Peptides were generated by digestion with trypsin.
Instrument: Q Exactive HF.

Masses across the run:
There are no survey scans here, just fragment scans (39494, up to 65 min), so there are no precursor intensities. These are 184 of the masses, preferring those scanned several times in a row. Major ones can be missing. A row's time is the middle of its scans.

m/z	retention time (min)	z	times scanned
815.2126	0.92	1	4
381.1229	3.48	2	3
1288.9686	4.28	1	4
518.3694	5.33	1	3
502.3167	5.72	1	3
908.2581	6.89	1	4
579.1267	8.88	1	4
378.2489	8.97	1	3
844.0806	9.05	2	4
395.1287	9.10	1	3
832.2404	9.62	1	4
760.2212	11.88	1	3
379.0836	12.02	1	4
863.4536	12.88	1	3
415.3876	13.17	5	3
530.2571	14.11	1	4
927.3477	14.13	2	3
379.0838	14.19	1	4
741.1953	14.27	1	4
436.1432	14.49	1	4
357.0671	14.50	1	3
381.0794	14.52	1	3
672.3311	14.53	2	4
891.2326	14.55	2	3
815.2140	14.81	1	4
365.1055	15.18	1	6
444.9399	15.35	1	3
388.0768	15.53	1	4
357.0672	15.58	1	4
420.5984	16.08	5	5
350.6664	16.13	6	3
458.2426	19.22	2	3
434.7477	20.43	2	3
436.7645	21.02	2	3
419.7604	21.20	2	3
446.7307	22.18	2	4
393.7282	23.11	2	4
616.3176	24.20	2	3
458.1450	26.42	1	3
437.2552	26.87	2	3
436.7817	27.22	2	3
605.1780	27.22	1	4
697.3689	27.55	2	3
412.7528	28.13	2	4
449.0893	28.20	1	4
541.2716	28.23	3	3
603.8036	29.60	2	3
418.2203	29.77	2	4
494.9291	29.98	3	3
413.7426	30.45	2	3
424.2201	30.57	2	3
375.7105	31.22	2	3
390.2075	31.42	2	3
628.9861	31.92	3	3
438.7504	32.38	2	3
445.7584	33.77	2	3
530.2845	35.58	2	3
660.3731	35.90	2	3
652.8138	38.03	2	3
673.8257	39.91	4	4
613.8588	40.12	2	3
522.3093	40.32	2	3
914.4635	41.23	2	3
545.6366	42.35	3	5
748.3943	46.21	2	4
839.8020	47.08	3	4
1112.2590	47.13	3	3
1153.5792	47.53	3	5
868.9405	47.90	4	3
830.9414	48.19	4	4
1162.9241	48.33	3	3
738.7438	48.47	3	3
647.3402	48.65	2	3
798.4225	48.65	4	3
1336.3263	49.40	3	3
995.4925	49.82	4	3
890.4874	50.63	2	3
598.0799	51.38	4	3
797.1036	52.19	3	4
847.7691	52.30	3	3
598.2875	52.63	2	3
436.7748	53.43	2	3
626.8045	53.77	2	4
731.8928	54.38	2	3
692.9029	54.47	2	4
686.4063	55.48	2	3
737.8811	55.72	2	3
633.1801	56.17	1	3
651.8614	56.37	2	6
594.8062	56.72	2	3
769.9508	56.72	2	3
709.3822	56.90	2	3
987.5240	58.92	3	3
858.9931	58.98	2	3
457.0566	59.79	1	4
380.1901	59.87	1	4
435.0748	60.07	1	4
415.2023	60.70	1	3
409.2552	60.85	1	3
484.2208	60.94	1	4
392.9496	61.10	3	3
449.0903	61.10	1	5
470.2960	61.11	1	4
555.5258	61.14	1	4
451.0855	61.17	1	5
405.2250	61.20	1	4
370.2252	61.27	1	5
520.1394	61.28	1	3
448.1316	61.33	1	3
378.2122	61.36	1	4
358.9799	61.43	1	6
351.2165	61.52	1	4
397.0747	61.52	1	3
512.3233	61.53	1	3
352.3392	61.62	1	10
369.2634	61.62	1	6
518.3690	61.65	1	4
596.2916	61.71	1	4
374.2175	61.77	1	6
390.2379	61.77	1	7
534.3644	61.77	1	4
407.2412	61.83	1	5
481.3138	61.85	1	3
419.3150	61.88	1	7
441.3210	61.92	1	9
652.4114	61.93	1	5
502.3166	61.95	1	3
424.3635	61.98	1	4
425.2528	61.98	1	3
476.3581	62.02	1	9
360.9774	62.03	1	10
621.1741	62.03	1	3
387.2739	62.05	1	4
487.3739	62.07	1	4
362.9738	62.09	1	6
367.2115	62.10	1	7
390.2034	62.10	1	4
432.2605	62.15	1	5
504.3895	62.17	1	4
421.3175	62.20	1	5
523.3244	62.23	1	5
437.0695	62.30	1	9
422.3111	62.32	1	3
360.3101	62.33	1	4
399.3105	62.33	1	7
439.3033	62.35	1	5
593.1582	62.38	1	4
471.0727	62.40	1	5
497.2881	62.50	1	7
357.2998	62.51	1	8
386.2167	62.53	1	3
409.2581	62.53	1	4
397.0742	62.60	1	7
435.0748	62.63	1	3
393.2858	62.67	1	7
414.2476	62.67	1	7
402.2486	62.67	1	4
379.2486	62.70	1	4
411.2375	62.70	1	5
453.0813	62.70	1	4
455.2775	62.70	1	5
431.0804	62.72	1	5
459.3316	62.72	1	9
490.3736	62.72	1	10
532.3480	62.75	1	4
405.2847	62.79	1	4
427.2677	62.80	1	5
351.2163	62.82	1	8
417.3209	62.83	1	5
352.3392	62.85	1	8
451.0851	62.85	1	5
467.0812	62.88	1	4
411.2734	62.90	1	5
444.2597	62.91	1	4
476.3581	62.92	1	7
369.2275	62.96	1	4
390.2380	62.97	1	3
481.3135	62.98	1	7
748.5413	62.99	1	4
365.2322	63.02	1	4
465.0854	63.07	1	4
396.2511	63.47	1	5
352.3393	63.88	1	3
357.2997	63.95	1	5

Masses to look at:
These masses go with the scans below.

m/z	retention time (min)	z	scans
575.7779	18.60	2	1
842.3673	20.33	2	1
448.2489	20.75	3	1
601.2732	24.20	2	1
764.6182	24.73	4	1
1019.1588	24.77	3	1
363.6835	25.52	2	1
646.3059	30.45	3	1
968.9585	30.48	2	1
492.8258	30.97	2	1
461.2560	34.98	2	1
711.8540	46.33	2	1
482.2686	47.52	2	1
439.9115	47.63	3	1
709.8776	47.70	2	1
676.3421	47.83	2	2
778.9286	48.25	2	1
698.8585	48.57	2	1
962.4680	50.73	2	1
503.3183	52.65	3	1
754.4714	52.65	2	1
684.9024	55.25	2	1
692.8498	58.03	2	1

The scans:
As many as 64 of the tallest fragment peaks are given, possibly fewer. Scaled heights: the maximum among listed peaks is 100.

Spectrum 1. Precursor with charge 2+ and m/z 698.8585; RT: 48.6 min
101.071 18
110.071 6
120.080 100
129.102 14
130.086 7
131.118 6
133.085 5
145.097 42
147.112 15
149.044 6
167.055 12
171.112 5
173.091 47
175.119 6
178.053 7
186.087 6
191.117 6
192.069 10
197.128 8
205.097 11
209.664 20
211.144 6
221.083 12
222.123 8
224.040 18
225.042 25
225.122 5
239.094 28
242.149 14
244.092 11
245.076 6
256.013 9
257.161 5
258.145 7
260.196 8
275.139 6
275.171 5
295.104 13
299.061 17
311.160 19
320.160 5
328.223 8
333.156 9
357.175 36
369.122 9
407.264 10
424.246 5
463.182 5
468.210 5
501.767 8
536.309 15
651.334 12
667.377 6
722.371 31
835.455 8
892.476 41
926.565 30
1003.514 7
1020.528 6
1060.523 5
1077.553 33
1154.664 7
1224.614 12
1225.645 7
Fragment ions:
| m/z | ion |
|---|---|
| 101.071 | Imm-Q |
| 120.080 | Imm-F |
| 129.102 | y1-H2O |
| 130.086 | y1-NH3 |
| 145.097 | a2 |
| 147.112 | y1 |
| 171.112 | internal GL |
| 173.091 | b2 |
| 186.087 | internal GQ |
| 205.097 | internal FG |
| 242.149 | internal GLA |
| 245.076 | internal DE |
| 260.196 | y2 |
| 320.160 | b3 |
| 333.156 | internal FGQ |
| 357.175 | internal GLAD |
| 407.264 | y3 |
| 463.182 | internal ADEF |
| 501.767 | y9-H2O^2 |
| 536.309 | y4 |
| 651.334 | y5 |
| 722.371 | y6 |
| 835.455 | y7 |
| 892.476 | y8 |
| 1003.514 | y9-NH3 |
| 1020.528 | y9 |
| 1060.523 | y10-NH3 |
| 1077.553 | y10 |
| 1224.614 | y11 |
Possible sequences:
  TAFGQGLADEFIK - 99%

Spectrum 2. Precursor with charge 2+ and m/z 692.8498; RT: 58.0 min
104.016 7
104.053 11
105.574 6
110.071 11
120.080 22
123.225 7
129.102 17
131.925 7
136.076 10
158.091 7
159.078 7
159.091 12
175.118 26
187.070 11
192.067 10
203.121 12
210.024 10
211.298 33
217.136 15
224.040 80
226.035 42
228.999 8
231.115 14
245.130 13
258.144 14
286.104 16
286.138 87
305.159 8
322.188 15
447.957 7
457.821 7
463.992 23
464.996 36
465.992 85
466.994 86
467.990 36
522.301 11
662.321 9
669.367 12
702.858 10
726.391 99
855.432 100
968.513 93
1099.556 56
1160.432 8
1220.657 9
Fragment ions:
| m/z | ion |
|---|---|
| 104.053 | Imm-M |
| 120.080 | Imm-F |
| 158.091 | y1-NH3 |
| 159.078 | a2 |
| 175.118 | y1 |
| 187.070 | b2 |
| 203.121 | internal VM-CO |
| 217.136 | internal ML-CO |
| 231.115 | internal VM |
| 245.130 | internal ML |
| 258.144 | a3 |
| 286.138 | b3 |
| 305.159 | y2-NH3 |
| 322.188 | y2 |
| 522.301 | y4 |
| 669.367 | y5 |
| 726.391 | y6 |
| 855.432 | y7 |
| 968.513 | y8 |
| 1099.556 | y9 |
Possible sequences:
  ADVMLEGFSLFR - 99%

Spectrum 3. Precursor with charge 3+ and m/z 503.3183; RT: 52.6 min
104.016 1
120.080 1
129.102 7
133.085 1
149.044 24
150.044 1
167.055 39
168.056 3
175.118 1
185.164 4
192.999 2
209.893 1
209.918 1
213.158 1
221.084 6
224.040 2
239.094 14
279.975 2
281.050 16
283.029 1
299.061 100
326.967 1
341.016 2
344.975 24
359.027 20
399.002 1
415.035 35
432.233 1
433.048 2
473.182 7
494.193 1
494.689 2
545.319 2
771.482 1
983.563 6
Fragment ions:
| m/z | ion |
|---|---|
| 175.118 | y1 |
| 185.164 | a2 |
| 213.158 | b2 |
| 432.233 | y3 |
| 545.319 | y4 |
| 771.482 | y6 |
| 983.563 | y8 |
Possible sequences:
  VLALKPDLILAWR - 90%

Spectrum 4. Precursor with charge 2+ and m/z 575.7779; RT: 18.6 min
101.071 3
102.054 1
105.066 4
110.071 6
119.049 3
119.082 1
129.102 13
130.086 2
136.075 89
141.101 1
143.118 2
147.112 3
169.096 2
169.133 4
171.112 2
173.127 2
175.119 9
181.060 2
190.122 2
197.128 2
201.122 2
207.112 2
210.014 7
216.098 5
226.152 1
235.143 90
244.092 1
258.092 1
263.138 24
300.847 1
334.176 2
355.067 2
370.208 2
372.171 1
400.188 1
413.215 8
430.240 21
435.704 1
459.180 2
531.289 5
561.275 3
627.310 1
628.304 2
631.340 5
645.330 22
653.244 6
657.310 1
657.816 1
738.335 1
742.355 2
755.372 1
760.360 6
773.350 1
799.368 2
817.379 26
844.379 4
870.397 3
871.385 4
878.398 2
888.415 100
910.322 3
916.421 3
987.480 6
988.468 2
Fragment ions:
| m/z | ion |
|---|---|
| 136.075 | Imm-Y |
| 143.118 | internal VA-CO |
| 171.112 | internal VA |
| 175.119 | y1 |
| 216.098 | internal NT |
| 235.143 | a2 |
| 244.092 | internal AGD |
| 263.138 | b2 |
| 334.176 | b3 |
| 372.171 | y7-NH3^2 |
| 400.188 | y8-H2O^2 |
| 413.215 | y4-NH3 |
| 430.240 | y4 |
| 435.704 | y9-H2O^2 |
| 531.289 | y5 |
| 628.304 | y6-NH3 |
| 645.330 | y6 |
| 760.360 | y7 |
| 799.368 | y8-H2O |
| 817.379 | y8 |
| 870.397 | y9-H2O |
| 871.385 | y9-NH3 |
| 888.415 | y9 |
| 987.480 | y10 |
Possible sequences:
  YVAGDNTPSAR - 99%

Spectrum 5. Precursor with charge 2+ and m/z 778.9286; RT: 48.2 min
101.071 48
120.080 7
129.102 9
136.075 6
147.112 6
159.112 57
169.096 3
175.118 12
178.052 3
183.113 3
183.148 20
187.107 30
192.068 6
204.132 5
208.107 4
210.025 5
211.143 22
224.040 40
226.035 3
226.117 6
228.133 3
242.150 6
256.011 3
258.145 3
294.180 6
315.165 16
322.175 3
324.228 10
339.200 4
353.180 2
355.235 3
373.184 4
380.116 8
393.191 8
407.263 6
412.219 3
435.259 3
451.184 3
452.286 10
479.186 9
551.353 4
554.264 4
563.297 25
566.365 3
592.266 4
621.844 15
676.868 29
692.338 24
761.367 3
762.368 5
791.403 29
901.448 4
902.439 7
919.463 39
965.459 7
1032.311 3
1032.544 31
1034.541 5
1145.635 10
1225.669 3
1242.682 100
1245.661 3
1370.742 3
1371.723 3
Fragment ions:
| m/z | ion |
|---|---|
| 101.071 | Imm-Q |
| 159.112 | a2 |
| 169.096 | b2-H2O |
| 175.118 | y1 |
| 183.148 | internal PL-CO |
| 187.107 | b2 |
| 211.143 | internal PL |
| 226.117 | internal QP |
| 228.133 | internal VQ |
| 242.150 | internal LQ |
| 258.145 | internal GLS |
| 315.165 | b3 |
| 324.228 | internal PLL |
| 339.200 | internal QPL |
| 355.235 | internal LLQ |
| 393.191 | y3 |
| 412.219 | b4 |
| 452.286 | internal QPLL |
| 551.353 | internal PLLQV |
| 563.297 | y5 |
| 621.844 | y11^2 |
| 676.868 | y12-H2O^2 |
| 692.338 | y6 |
| 791.403 | y7 |
| 901.448 | y8-H2O |
| 902.439 | y8-NH3 |
| 919.463 | y8 |
| 1032.544 | y9 |
| 1034.541 | b10-NH3 |
| 1145.635 | y10 |
| 1225.669 | y11-NH3 |
| 1242.682 | y11 |
| 1370.742 | y12 |
Possible sequences:
  SVQPLLQVEGLSMR - 99%

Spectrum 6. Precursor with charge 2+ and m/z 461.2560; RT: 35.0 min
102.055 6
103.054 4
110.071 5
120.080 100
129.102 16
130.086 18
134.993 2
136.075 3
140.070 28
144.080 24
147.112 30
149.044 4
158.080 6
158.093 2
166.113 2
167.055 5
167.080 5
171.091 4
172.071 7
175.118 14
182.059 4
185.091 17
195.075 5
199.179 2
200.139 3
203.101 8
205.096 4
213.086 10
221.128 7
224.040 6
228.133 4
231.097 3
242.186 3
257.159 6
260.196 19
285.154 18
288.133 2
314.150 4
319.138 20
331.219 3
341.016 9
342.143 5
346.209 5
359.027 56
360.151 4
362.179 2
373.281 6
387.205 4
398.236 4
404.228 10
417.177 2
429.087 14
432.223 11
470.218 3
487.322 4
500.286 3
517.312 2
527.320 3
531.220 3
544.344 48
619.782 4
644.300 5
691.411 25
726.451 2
Fragment ions:
| m/z | ion |
|---|---|
| 102.055 | a1 |
| 120.080 | Imm-F |
| 129.102 | y1-H2O |
| 130.086 | y1-NH3 |
| 147.112 | y1 |
| 172.071 | internal GN |
| 200.139 | internal NI-CO |
| 203.101 | a2 |
| 205.096 | internal FG |
| 213.086 | b2-H2O |
| 228.133 | internal NI |
| 231.097 | b2 |
| 242.186 | y2-H2O |
| 260.196 | y2 |
| 285.154 | internal GNI |
| 319.138 | internal FGN |
| 346.209 | y6^2 |
| 360.151 | b3-H2O |
| 373.281 | y3 |
| 398.236 | internal GNII |
| 417.177 | b4-H2O |
| 432.223 | internal FGNI |
| 487.322 | y4 |
| 527.320 | y5-NH3 |
| 531.220 | b5-H2O |
| 544.344 | y5 |
| 644.300 | b6-H2O |
| 691.411 | y6 |
Possible sequences:
  ETFGNIIK - 99%

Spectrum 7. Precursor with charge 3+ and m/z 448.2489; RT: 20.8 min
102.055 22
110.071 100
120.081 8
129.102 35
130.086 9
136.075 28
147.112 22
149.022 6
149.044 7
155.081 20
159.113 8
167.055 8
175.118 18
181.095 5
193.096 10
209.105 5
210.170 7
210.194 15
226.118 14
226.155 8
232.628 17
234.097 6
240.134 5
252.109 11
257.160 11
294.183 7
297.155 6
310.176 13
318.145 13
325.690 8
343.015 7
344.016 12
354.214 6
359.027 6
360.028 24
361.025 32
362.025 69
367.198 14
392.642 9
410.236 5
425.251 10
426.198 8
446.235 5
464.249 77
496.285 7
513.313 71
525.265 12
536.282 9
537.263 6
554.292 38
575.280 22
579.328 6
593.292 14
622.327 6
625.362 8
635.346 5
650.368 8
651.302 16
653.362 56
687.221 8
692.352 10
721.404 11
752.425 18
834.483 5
Fragment ions:
| m/z | ion |
|---|---|
| 110.071 | Imm-H |
| 175.118 | y1 |
| 234.097 | b3-H2O |
| 252.109 | b3 |
| 257.160 | y4^2 |
| 325.690 | y5^2 |
| 410.236 | y11^3 |
| 464.249 | b10^2 |
| 496.285 | y4-NH3 |
| 513.313 | y4 |
| 622.327 | b7 |
| 650.368 | y5 |
| 721.404 | y6 |
| 834.483 | y7 |
Possible sequences:
  GGHASVLAHPQLR - 99%
Probable co-eluting peptide: KPQAEVVEPGYK [z=3] - y1 147.112, b2 226.155, y2 310.176, b3 354.214, y3 367.198, b4 425.251, b5 554.292, y5 593.292, b6 653.362, b7 752.425

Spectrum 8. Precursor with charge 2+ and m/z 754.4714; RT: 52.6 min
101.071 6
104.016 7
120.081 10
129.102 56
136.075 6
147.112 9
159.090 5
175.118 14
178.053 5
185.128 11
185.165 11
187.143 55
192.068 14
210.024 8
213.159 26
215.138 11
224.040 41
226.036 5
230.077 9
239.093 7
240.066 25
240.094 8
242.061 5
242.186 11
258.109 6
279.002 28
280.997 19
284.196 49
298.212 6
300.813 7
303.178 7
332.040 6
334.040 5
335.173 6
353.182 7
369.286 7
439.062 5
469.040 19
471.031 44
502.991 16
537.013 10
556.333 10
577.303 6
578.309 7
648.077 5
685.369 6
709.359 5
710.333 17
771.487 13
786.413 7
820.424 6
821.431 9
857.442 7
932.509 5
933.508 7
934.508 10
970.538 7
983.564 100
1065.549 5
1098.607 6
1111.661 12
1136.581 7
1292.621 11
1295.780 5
Same neutral mass as scan 3, in a different charge state and at about the same time. The peaks in common include that scan's b2, y1, y6 and y8.
Fragment ions:
| m/z | ion |
|---|---|
| 159.090 | Imm-W |
| 175.118 | y1 |
| 185.165 | a2 |
| 213.159 | b2 |
| 284.196 | b3 |
| 298.212 | internal LAL |
| 556.333 | y9^2 |
| 771.487 | y6 |
| 983.564 | y8 |
| 1111.661 | y9 |
| 1295.780 | y11 |
Possible sequences:
  VLALKPDLILAWR - 99%

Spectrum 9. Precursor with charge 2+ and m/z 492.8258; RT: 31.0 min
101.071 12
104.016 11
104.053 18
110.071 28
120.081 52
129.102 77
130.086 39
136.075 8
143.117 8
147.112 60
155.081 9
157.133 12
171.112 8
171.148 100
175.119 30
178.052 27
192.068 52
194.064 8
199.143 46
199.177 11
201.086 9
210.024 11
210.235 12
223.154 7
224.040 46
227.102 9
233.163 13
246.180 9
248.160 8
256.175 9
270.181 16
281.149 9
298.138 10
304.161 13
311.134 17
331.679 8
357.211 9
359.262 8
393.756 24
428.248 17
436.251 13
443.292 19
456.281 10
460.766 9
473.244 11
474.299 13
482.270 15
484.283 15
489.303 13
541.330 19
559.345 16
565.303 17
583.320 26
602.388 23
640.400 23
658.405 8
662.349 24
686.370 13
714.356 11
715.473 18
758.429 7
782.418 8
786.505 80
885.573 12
Fragment ions:
| m/z | ion |
|---|---|
| 129.102 | y1-H2O |
| 130.086 | y1-NH3 |
| 147.112 | y1 |
| 171.148 | a2 |
| 199.143 | b2 |
| 246.180 | y2 |
| 270.181 | b3 |
| 357.211 | internal LKD |
| 359.262 | y3 |
| 393.756 | y7^2 |
| 428.248 | internal ALKD |
| 443.292 | y8^2 |
| 456.281 | y4-H2O |
| 602.388 | y5 |
| 715.473 | y6 |
| 786.505 | y7 |
| 885.573 | y8 |
Possible sequences:
  VVALKDIVK - 99%

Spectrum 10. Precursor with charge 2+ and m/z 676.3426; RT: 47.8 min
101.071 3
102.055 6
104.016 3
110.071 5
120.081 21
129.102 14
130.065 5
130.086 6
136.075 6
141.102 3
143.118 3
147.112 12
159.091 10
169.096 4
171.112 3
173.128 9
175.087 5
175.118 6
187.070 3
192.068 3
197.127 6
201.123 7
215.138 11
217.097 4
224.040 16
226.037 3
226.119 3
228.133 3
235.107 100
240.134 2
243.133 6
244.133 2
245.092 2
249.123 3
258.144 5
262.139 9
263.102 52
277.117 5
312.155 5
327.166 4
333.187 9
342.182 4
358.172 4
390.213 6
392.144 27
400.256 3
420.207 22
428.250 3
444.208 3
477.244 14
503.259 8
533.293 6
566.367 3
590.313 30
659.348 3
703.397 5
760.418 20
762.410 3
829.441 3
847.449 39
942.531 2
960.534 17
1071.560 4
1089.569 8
Fragment ions:
| m/z | ion |
|---|---|
| 102.055 | Imm-E |
| 120.081 | Imm-F |
| 129.102 | y1-H2O |
| 130.086 | y1-NH3 |
| 143.118 | internal GI-CO |
| 147.112 | y1 |
| 171.112 | internal GI |
| 173.128 | internal LS-CO |
| 187.070 | internal AD |
| 201.123 | internal LS |
| 215.138 | internal EL-CO |
| 228.133 | internal GIG |
| 235.107 | a2 |
| 240.134 | internal LSG-H2O |
| 243.133 | internal EL |
| 245.092 | b2-H2O |
| 249.123 | internal FE-CO |
| 258.144 | internal LSG |
| 262.139 | y2 |
| 263.102 | b2 |
| 277.117 | internal FE |
| 392.144 | b3 |
| 420.207 | y4 |
| 533.293 | y5 |
| 590.313 | y6 |
| 703.397 | y7 |
| 760.418 | y8 |
| 829.441 | y9-H2O |
| 847.449 | y9 |
| 942.531 | y10-H2O |
| 960.534 | y10 |
| 1071.560 | y11-H2O |
| 1089.569 | y11 |
Possible sequences:
  DFELSGIGLSADK - 99%

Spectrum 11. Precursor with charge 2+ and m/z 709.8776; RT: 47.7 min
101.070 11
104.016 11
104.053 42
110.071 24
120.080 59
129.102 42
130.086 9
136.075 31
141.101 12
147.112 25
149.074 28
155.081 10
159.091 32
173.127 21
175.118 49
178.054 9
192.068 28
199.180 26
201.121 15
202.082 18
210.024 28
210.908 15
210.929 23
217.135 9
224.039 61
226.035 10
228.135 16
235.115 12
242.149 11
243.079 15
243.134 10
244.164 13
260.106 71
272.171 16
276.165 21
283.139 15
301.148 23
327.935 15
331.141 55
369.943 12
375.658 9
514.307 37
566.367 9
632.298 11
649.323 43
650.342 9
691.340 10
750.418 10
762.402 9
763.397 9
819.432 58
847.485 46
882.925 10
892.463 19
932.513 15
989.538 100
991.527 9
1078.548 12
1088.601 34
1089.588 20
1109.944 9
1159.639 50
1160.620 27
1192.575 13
Fragment ions:
| m/z | ion |
|---|---|
| 101.070 | Imm-Q |
| 104.053 | Imm-M |
| 120.080 | Imm-F |
| 175.118 | y1 |
| 228.135 | internal AVG |
| 243.079 | b2-NH3 |
| 260.106 | b2 |
| 276.165 | y2 |
| 331.141 | b3 |
| 632.298 | y5-NH3 |
| 649.323 | y5 |
| 762.402 | y6 |
| 819.432 | y7 |
| 932.513 | y8 |
| 989.538 | y9 |
| 1088.601 | y10 |
| 1159.639 | y11 |
Possible sequences:
  MQAVGLGLPFETR - 99%

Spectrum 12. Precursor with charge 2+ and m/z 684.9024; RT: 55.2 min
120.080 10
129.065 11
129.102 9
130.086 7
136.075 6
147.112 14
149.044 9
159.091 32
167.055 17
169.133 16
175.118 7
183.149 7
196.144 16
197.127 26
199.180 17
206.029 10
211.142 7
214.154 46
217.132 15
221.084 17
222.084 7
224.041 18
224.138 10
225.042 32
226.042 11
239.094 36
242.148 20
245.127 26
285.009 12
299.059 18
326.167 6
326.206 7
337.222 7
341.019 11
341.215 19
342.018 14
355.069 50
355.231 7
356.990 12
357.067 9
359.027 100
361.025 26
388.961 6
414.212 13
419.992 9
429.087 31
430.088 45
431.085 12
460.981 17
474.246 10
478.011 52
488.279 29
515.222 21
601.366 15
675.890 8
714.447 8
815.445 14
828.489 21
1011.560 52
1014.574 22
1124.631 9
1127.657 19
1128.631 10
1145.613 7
Fragment ions:
| m/z | ion |
|---|---|
| 129.102 | y1-H2O |
| 130.086 | y1-NH3 |
| 147.112 | y1 |
| 159.091 | Imm-W |
| 214.154 | a2 |
| 224.138 | b2-H2O |
| 242.148 | b2 |
| 337.222 | b3-H2O |
| 341.215 | internal NLI |
| 355.231 | b3 |
| 414.212 | internal LWN |
| 488.279 | y5 |
| 601.366 | y6 |
| 675.890 | p-H2O^2 |
| 714.447 | y7 |
| 828.489 | y8 |
| 1014.574 | y9 |
| 1127.657 | y10 |
Possible sequences:
  QILWNLIGNAVK - 99%

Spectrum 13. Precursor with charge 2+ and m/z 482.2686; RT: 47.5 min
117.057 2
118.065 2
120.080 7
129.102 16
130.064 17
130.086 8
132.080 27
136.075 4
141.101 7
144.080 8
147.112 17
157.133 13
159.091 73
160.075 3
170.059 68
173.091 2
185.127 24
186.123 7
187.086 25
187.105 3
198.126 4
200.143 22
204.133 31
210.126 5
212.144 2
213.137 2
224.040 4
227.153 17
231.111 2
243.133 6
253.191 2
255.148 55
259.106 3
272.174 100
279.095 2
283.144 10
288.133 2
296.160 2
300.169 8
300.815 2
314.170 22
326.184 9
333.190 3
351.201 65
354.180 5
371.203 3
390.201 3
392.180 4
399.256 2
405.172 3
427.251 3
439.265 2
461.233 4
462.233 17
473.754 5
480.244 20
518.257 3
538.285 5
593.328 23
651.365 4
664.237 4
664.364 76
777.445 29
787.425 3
Fragment ions:
| m/z | ion |
|---|---|
| 120.080 | Imm-F |
| 129.102 | y1-H2O |
| 130.086 | y1-NH3 |
| 147.112 | y1 |
| 157.133 | internal IA-CO |
| 159.091 | Imm-W |
| 185.127 | internal IA |
| 186.123 | y2-H2O |
| 187.105 | y2-NH3 |
| 204.133 | y2 |
| 243.133 | internal LE |
| 272.174 | a2 |
| 300.169 | b2 |
| 333.190 | y3-H2O |
| 351.201 | y3 |
| 371.203 | b3 |
| 390.201 | internal LEF |
| 462.233 | y4-H2O |
| 473.754 | p-NH3^2 |
| 480.244 | y4 |
| 593.328 | y5 |
| 664.364 | y6 |
| 777.445 | y7 |
Possible sequences:
  WIALEFGK - 99%
Probable co-eluting peptide: EALLDYLK [z=2] - b3 314.170, b4 427.251, y4 538.285, y5 651.365

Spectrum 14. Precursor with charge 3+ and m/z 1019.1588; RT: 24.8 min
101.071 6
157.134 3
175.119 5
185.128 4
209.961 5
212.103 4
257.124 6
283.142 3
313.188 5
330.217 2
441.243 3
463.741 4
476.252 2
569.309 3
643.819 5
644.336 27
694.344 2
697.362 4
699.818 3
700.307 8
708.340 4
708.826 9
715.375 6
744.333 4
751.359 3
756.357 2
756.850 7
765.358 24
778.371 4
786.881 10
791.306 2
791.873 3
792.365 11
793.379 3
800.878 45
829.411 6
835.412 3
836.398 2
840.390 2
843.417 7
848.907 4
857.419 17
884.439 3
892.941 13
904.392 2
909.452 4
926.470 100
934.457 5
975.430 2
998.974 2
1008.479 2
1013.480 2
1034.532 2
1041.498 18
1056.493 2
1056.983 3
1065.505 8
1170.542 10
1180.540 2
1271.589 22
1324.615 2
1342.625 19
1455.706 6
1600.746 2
Fragment ions:
| m/z | ion |
|---|---|
| 101.071 | Imm-Q |
| 157.134 | a2 |
| 175.119 | y1 |
| 185.128 | b2 |
| 212.103 | internal PN |
| 257.124 | internal QQ |
| 283.142 | internal PNA |
| 313.188 | b3 |
| 441.243 | b4 |
| 463.741 | y9^2 |
| 476.252 | y4 |
| 569.309 | b5 |
| 643.819 | b11^2 |
| 644.336 | y6 |
| 697.362 | b6 |
| 699.818 | b12-NH3^2 |
| 708.340 | b12^2 |
| 715.375 | y7 |
| 756.357 | b13-H2O^2 |
| 756.850 | b13-NH3^2 |
| 765.358 | b13^2 |
| 791.873 | b14-H2O^2 |
| 792.365 | b14-NH3^2 |
| 800.878 | b14^2 |
| 829.411 | y8 |
| 848.907 | b15-NH3^2 |
| 857.419 | b15^2 |
| 892.941 | b16^2 |
| 909.452 | y9-NH3 |
| 926.470 | y9 |
| 934.457 | b17-H2O^2 |
| 998.974 | b18-H2O^2 |
| 1013.480 | p-NH3^3 |
| 1034.532 | b9 |
| 1041.498 | y10 |
| 1056.493 | b19-H2O^2 |
| 1056.983 | b19-NH3^2 |
| 1065.505 | b19^2 |
| 1170.542 | y11 |
| 1271.589 | y12 |
| 1324.615 | y13-H2O |
| 1342.625 | y13 |
| 1455.706 | y14 |
| 1600.746 | b14 |
Possible sequences:
  LAQQQQLSHHDENALATEDPNAPATAER - 90%

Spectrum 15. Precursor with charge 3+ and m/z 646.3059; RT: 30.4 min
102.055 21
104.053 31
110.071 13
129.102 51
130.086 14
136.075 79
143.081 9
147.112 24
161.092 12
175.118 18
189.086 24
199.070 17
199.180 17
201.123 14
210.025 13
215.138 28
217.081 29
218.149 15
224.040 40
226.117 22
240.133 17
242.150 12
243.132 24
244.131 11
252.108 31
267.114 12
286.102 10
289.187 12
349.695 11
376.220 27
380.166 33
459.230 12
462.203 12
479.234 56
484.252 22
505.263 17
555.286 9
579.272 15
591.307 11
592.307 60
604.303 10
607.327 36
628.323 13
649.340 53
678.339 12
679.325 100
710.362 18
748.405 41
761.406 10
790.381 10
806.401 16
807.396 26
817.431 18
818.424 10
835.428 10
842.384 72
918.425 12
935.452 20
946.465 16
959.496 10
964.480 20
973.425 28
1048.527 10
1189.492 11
Fragment ions:
| m/z | ion |
|---|---|
| 102.055 | Imm-E |
| 104.053 | Imm-M |
| 110.071 | Imm-H |
| 129.102 | y1-H2O |
| 130.086 | y1-NH3 |
| 136.075 | Imm-Y |
| 143.081 | internal AA |
| 147.112 | y1 |
| 189.086 | internal SE-CO |
| 199.070 | internal SE-H2O |
| 201.123 | y2-NH3 |
| 217.081 | internal SE |
| 218.149 | y2 |
| 244.131 | y5-H2O^2 |
| 252.108 | b2 |
| 289.187 | y3 |
| 376.220 | y4 |
| 380.166 | b3 |
| 462.203 | b4-NH3 |
| 479.234 | b4 |
| 505.263 | y5 |
| 649.340 | b6 |
| 679.325 | y7 |
| 748.405 | b7 |
| 817.431 | b8-H2O |
| 842.384 | y8 |
| 946.465 | b9-H2O |
| 964.480 | b9 |
| 973.425 | y9 |
| 1189.492 | y11 |
Possible sequences:
  NHQVIGVSEMYSSESAAK - 99%

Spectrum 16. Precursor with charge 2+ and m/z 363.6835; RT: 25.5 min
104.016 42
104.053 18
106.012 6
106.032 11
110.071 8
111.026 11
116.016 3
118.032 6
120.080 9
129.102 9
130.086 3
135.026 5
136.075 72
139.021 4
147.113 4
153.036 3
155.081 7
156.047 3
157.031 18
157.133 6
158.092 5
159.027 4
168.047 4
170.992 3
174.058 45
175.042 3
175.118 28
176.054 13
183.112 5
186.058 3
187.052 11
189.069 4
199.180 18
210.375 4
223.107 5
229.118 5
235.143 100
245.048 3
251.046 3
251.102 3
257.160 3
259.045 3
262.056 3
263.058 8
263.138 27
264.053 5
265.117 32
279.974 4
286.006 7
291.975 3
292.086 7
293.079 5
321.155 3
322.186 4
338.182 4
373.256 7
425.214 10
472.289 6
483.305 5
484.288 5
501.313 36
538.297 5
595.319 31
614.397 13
Fragment ions: none made
Possible sequences: unidentified

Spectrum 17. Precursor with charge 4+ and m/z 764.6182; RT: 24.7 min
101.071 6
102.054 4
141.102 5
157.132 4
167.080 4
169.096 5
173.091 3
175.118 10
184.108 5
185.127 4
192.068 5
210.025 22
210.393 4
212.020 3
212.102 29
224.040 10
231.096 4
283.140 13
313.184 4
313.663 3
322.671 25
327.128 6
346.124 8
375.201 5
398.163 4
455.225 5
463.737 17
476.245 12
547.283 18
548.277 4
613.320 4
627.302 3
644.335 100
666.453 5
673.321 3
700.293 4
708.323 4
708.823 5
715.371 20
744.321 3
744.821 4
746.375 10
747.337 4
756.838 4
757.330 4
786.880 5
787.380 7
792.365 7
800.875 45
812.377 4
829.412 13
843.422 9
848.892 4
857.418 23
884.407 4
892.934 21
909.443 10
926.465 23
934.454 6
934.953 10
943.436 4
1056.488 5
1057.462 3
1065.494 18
Same neutral mass as scan 14, at another charge and at about the same time. Shared peaks include scan 14's b19^2, y1, y4, y6, y7, y8, y9 and y9^2.
Fragment ions:
| m/z | ion |
|---|---|
| 101.071 | Imm-Q |
| 102.054 | Imm-E |
| 141.102 | internal AP-CO |
| 157.132 | a2 |
| 169.096 | internal AP |
| 173.091 | internal AT |
| 175.118 | y1 |
| 184.108 | internal PN-CO |
| 185.127 | b2 |
| 212.102 | internal PN |
| 231.096 | internal TE |
| 283.140 | internal PNA |
| 313.184 | b3 |
| 313.663 | y6-H2O^2 |
| 322.671 | y6^2 |
| 327.128 | internal DPN |
| 346.124 | internal TED |
| 375.201 | y3 |
| 398.163 | internal DPNA |
| 455.225 | y9-NH3^2 |
| 463.737 | y9^2 |
| 476.245 | y4 |
| 547.283 | y5 |
| 627.302 | y6-NH3 |
| 644.335 | y6 |
| 715.371 | y7 |
| 756.838 | b13-NH3^2 |
| 792.365 | b14-NH3^2 |
| 800.875 | b14^2 |
| 829.412 | y8 |
| 857.418 | b15^2 |
| 892.934 | b16^2 |
| 909.443 | y9-NH3 |
| 926.465 | y9 |
| 934.454 | b17-H2O^2 |
| 934.953 | b17-NH3^2 |
| 1056.488 | b19-H2O^2 |
| 1065.494 | b19^2 |
Possible sequences:
  LAQQQQLSHHDENALATEDPNAPATAER - 99%

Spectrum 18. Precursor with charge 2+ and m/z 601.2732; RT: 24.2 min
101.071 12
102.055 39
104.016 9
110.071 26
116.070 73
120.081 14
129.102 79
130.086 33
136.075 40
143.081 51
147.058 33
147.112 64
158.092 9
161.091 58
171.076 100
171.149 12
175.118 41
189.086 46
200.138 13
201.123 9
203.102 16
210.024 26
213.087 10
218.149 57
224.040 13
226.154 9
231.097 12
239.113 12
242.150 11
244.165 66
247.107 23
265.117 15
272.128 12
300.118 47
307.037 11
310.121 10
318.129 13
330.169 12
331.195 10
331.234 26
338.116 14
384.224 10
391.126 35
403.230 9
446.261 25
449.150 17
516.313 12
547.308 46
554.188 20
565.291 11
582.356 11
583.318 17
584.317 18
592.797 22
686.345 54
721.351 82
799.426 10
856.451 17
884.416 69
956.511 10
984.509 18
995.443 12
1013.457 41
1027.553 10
Fragment ions:
| m/z | ion |
|---|---|
| 102.055 | Imm-E |
| 129.102 | y1-H2O |
| 130.086 | y1-NH3 |
| 136.075 | Imm-Y |
| 147.112 | y1 |
| 161.091 | a2 |
| 171.076 | b2-H2O |
| 189.086 | b2 |
| 200.138 | y2-H2O |
| 201.123 | y2-NH3 |
| 203.102 | internal TE-CO |
| 213.087 | internal TE-H2O |
| 218.149 | y2 |
| 231.097 | internal TE |
| 300.118 | b3-H2O |
| 310.121 | internal YC[+71.0371]-CO |
| 318.129 | b3 |
| 331.234 | y3 |
| 338.116 | internal YC[+71.0371] |
| 391.126 | internal C[+71.0371]TD |
| 446.261 | y4 |
| 547.308 | y5 |
| 554.188 | internal YC[+71.0371]TD |
| 721.351 | y6 |
| 884.416 | y7 |
| 995.443 | y8-H2O |
| 1013.457 | y8 |
Possible sequences:
  STEYC[+71.0371]TDIAK - 90%

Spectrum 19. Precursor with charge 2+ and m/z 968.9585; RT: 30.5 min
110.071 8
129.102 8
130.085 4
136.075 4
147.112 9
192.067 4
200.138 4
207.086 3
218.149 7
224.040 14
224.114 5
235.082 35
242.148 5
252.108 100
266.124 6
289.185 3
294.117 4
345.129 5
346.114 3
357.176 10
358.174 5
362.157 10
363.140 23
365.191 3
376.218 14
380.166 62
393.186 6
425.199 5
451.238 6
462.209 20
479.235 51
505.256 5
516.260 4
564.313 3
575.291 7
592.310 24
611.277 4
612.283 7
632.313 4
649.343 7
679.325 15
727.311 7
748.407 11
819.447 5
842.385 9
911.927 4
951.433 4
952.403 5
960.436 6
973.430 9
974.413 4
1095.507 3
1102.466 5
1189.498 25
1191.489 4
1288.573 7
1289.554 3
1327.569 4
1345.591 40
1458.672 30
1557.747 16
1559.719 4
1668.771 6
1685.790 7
The same neutral mass as scan 15, in a different charge state and at about the same time. Shared peaks include scan 15's y2, y3, y4, y5, y7, y8, y9 and y11.
Fragment ions:
| m/z | ion |
|---|---|
| 110.071 | Imm-H |
| 129.102 | y1-H2O |
| 130.085 | y1-NH3 |
| 136.075 | Imm-Y |
| 147.112 | y1 |
| 200.138 | y2-H2O |
| 218.149 | y2 |
| 224.114 | a2 |
| 235.082 | b2-NH3 |
| 252.108 | b2 |
| 266.124 | internal HQ |
| 289.185 | y3 |
| 362.157 | b3-H2O |
| 363.140 | b3-NH3 |
| 365.191 | internal HQV |
| 376.218 | y4 |
| 380.166 | b3 |
| 451.238 | a4 |
| 462.209 | b4-NH3 |
| 479.235 | b4 |
| 505.256 | y5 |
| 575.291 | b5-NH3 |
| 632.313 | b6-NH3 |
| 649.343 | b6 |
| 679.325 | y7 |
| 748.407 | b7 |
| 842.385 | y8 |
| 911.927 | y17^2 |
| 960.436 | p-NH3^2 |
| 973.430 | y9 |
| 1102.466 | y10 |
| 1189.498 | y11 |
| 1288.573 | y12 |
| 1327.569 | y13-H2O |
| 1345.591 | y13 |
| 1458.672 | y14 |
| 1557.747 | y15 |
| 1668.771 | y16-NH3 |
| 1685.790 | y16 |
Possible sequences:
  NHQVIGVSEMYSSESAAK - 99%

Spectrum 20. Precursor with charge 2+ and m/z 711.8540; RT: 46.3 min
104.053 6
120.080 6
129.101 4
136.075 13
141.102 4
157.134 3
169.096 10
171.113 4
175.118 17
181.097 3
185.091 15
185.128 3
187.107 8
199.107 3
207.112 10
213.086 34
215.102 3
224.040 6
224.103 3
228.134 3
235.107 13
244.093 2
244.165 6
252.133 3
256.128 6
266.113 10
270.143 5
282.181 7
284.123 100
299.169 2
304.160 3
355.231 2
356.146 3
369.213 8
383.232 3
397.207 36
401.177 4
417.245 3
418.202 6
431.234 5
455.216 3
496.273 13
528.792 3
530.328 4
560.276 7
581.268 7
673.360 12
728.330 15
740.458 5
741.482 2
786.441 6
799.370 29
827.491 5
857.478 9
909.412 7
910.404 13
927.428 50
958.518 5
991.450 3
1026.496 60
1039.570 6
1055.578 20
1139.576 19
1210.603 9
Fragment ions:
| m/z | ion |
|---|---|
| 120.080 | Imm-F |
| 136.075 | Imm-Y |
| 141.102 | internal PA-CO |
| 157.134 | internal AL-CO |
| 169.096 | internal PA |
| 175.118 | y1 |
| 185.091 | a2 |
| 185.128 | internal AL |
| 213.086 | b2 |
| 228.134 | internal VQ |
| 244.093 | internal NE |
| 256.128 | a3 |
| 266.113 | b3-H2O |
| 282.181 | internal PAL |
| 284.123 | b3 |
| 299.169 | internal VQA |
| 304.160 | y2 |
| 369.213 | a4 |
| 397.207 | b4 |
| 401.177 | y3-NH3 |
| 418.202 | y3 |
| 455.216 | y7-H2O^2 |
| 496.273 | b5 |
| 581.268 | y4 |
| 728.330 | y5 |
| 799.370 | y6 |
| 909.412 | y7-H2O |
| 910.404 | y7-NH3 |
| 927.428 | y7 |
| 1026.496 | y8 |
| 1139.576 | y9 |
Possible sequences:
  DPALVQAFYNER - 99%

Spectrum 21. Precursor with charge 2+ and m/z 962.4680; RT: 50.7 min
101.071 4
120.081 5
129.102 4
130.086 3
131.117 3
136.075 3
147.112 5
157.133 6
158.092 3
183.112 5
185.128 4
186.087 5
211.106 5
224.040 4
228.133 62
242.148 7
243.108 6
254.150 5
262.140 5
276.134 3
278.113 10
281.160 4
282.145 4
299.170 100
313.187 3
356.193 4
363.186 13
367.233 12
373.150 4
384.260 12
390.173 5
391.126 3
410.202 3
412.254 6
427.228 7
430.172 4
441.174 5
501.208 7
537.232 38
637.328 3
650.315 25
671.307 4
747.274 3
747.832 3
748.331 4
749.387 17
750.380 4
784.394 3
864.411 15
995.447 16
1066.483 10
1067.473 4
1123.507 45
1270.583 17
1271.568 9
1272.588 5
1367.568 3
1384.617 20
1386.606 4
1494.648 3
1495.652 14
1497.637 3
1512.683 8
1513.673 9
Fragment ions:
| m/z | ion |
|---|---|
| 101.071 | Imm-Q |
| 120.081 | Imm-F |
| 129.102 | y1-H2O |
| 130.086 | y1-NH3 |
| 147.112 | y1 |
| 157.133 | internal AI-CO |
| 158.092 | internal NA-CO |
| 185.128 | internal AI |
| 186.087 | internal NA |
| 211.106 | b2-NH3 |
| 228.133 | b2 |
| 242.148 | internal IQ |
| 243.108 | internal QN |
| 262.140 | y2 |
| 276.134 | internal FGA |
| 281.160 | b3-H2O |
| 282.145 | b3-NH3 |
| 299.170 | b3 |
| 313.187 | internal AIQ |
| 356.193 | internal IQN |
| 363.186 | y3 |
| 384.260 | a4 |
| 390.173 | internal QNF |
| 391.126 | internal C[+71.0371]TD |
| 412.254 | b4 |
| 427.228 | internal NAIQ |
| 537.232 | y4 |
| 637.328 | b6-NH3 |
| 650.315 | y5 |
| 747.832 | y13-H2O^2 |
| 748.331 | y13-NH3^2 |
| 749.387 | y6 |
| 784.394 | b7-NH3 |
| 864.411 | y7 |
| 995.447 | y8 |
| 1066.483 | y9 |
| 1123.507 | y10 |
| 1270.583 | y11 |
| 1384.617 | y12 |
| 1495.652 | y13-NH3 |
| 1512.683 | y13 |
| 1513.673 | y13 isotope |
Possible sequences:
  LNAIQNFGAMDVLC[+71.0371]TDK - 90%

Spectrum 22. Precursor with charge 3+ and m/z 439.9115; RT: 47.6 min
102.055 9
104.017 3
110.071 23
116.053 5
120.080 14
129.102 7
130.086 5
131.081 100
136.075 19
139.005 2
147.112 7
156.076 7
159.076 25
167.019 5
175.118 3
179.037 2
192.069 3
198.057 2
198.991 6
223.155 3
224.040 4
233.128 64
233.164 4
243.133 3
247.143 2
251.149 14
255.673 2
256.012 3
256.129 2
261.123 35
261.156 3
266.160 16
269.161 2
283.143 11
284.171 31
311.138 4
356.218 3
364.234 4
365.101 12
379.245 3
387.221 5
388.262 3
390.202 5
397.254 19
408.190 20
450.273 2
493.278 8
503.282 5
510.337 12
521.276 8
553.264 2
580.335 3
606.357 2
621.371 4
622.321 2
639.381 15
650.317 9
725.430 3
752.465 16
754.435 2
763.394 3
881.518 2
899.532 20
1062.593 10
Fragment ions:
| m/z | ion |
|---|---|
| 102.055 | Imm-E |
| 110.071 | Imm-H |
| 120.080 | Imm-F |
| 129.102 | y1-H2O |
| 130.086 | y1-NH3 |
| 131.081 | a2 |
| 136.075 | Imm-Y |
| 147.112 | y1 |
| 159.076 | b2 |
| 223.155 | internal LH-CO |
| 233.128 | internal PY-CO |
| 243.133 | internal LE |
| 251.149 | internal LH |
| 255.673 | y4^2 |
| 256.129 | b3 |
| 261.123 | internal PY |
| 266.160 | y2-H2O |
| 283.143 | internal YF-CO |
| 284.171 | y2 |
| 311.138 | internal YF |
| 356.218 | internal LEI |
| 364.234 | internal ILH |
| 379.245 | y3-H2O |
| 387.221 | y9^3 |
| 390.202 | internal FLE |
| 397.254 | y3 |
| 408.190 | internal PYF |
| 450.273 | y7^2 |
| 493.278 | internal EILH |
| 503.282 | internal FLEI |
| 510.337 | y4 |
| 521.276 | internal PYFL |
| 553.264 | internal YFLE |
| 621.371 | y5-H2O |
| 639.381 | y5 |
| 650.317 | internal PYFLE |
| 752.465 | y6 |
| 881.518 | y7-H2O |
| 899.532 | y7 |
| 1062.593 | y8 |
Possible sequences:
  SAPYFLEILHK - 99%

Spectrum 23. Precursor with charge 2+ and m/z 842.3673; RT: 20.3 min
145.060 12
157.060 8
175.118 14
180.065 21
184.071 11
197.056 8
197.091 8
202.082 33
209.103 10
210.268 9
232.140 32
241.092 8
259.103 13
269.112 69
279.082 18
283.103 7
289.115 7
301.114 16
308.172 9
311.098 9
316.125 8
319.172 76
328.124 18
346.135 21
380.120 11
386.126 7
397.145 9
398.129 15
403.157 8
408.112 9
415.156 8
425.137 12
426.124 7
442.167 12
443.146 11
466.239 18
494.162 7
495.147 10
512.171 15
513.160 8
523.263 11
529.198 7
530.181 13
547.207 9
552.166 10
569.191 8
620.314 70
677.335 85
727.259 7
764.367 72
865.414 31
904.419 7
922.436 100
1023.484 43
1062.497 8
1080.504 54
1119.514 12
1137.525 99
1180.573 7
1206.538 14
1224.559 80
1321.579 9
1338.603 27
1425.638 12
Fragment ions:
| m/z | ion |
|---|---|
| 145.060 | b2 |
| 175.118 | y1 |
| 184.071 | internal SN-H2O |
| 202.082 | internal SN |
| 232.140 | y2 |
| 241.092 | b3-H2O |
| 259.103 | b3 |
| 289.115 | internal SNS |
| 316.125 | internal NSN |
| 319.172 | y3 |
| 328.124 | b4-H2O |
| 346.135 | b4 |
| 403.157 | internal SNSN |
| 442.167 | b5-H2O |
| 466.239 | y4 |
| 523.263 | y5 |
| 529.198 | b6-H2O |
| 530.181 | b6-NH3 |
| 547.207 | b6 |
| 620.314 | y6 |
| 677.335 | y7 |
| 764.367 | y8 |
| 865.414 | y9 |
| 904.419 | y10-H2O |
| 922.436 | y10 |
| 1023.484 | y11 |
| 1062.497 | y12-H2O |
| 1080.504 | y12 |
| 1119.514 | y13-H2O |
| 1137.525 | y13 |
| 1206.538 | y14-H2O |
| 1224.559 | y14 |
| 1321.579 | y15-NH3 |
| 1338.603 | y15 |
| 1425.638 | y16 |
Possible sequences:
  GSNSNSGGTGTSGPGFSGR - 99%

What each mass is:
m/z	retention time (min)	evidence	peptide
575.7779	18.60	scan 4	YVAGDNTPSAR
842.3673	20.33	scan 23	GSNSNSGGTGTSGPGFSGR
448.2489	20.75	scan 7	GGHASVLAHPQLR
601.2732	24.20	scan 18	STEYC[+71.0371]TDIAK
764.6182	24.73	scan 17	LAQQQQLSHHDENALATEDPNAPATAER
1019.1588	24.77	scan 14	LAQQQQLSHHDENALATEDPNAPATAER
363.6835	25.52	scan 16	unassigned
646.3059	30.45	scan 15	NHQVIGVSEMYSSESAAK
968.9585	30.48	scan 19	NHQVIGVSEMYSSESAAK
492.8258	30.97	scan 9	VVALKDIVK
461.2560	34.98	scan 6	ETFGNIIK
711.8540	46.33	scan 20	DPALVQAFYNER
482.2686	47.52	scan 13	WIALEFGK
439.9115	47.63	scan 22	SAPYFLEILHK
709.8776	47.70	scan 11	MQAVGLGLPFETR
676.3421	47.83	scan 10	DFELSGIGLSADK
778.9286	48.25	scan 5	SVQPLLQVEGLSMR
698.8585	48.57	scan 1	TAFGQGLADEFIK
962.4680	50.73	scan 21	LNAIQNFGAMDVLC[+71.0371]TDK
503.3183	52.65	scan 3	VLALKPDLILAWR
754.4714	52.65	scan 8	VLALKPDLILAWR
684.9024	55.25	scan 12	QILWNLIGNAVK
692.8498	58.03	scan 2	ADVMLEGFSLFR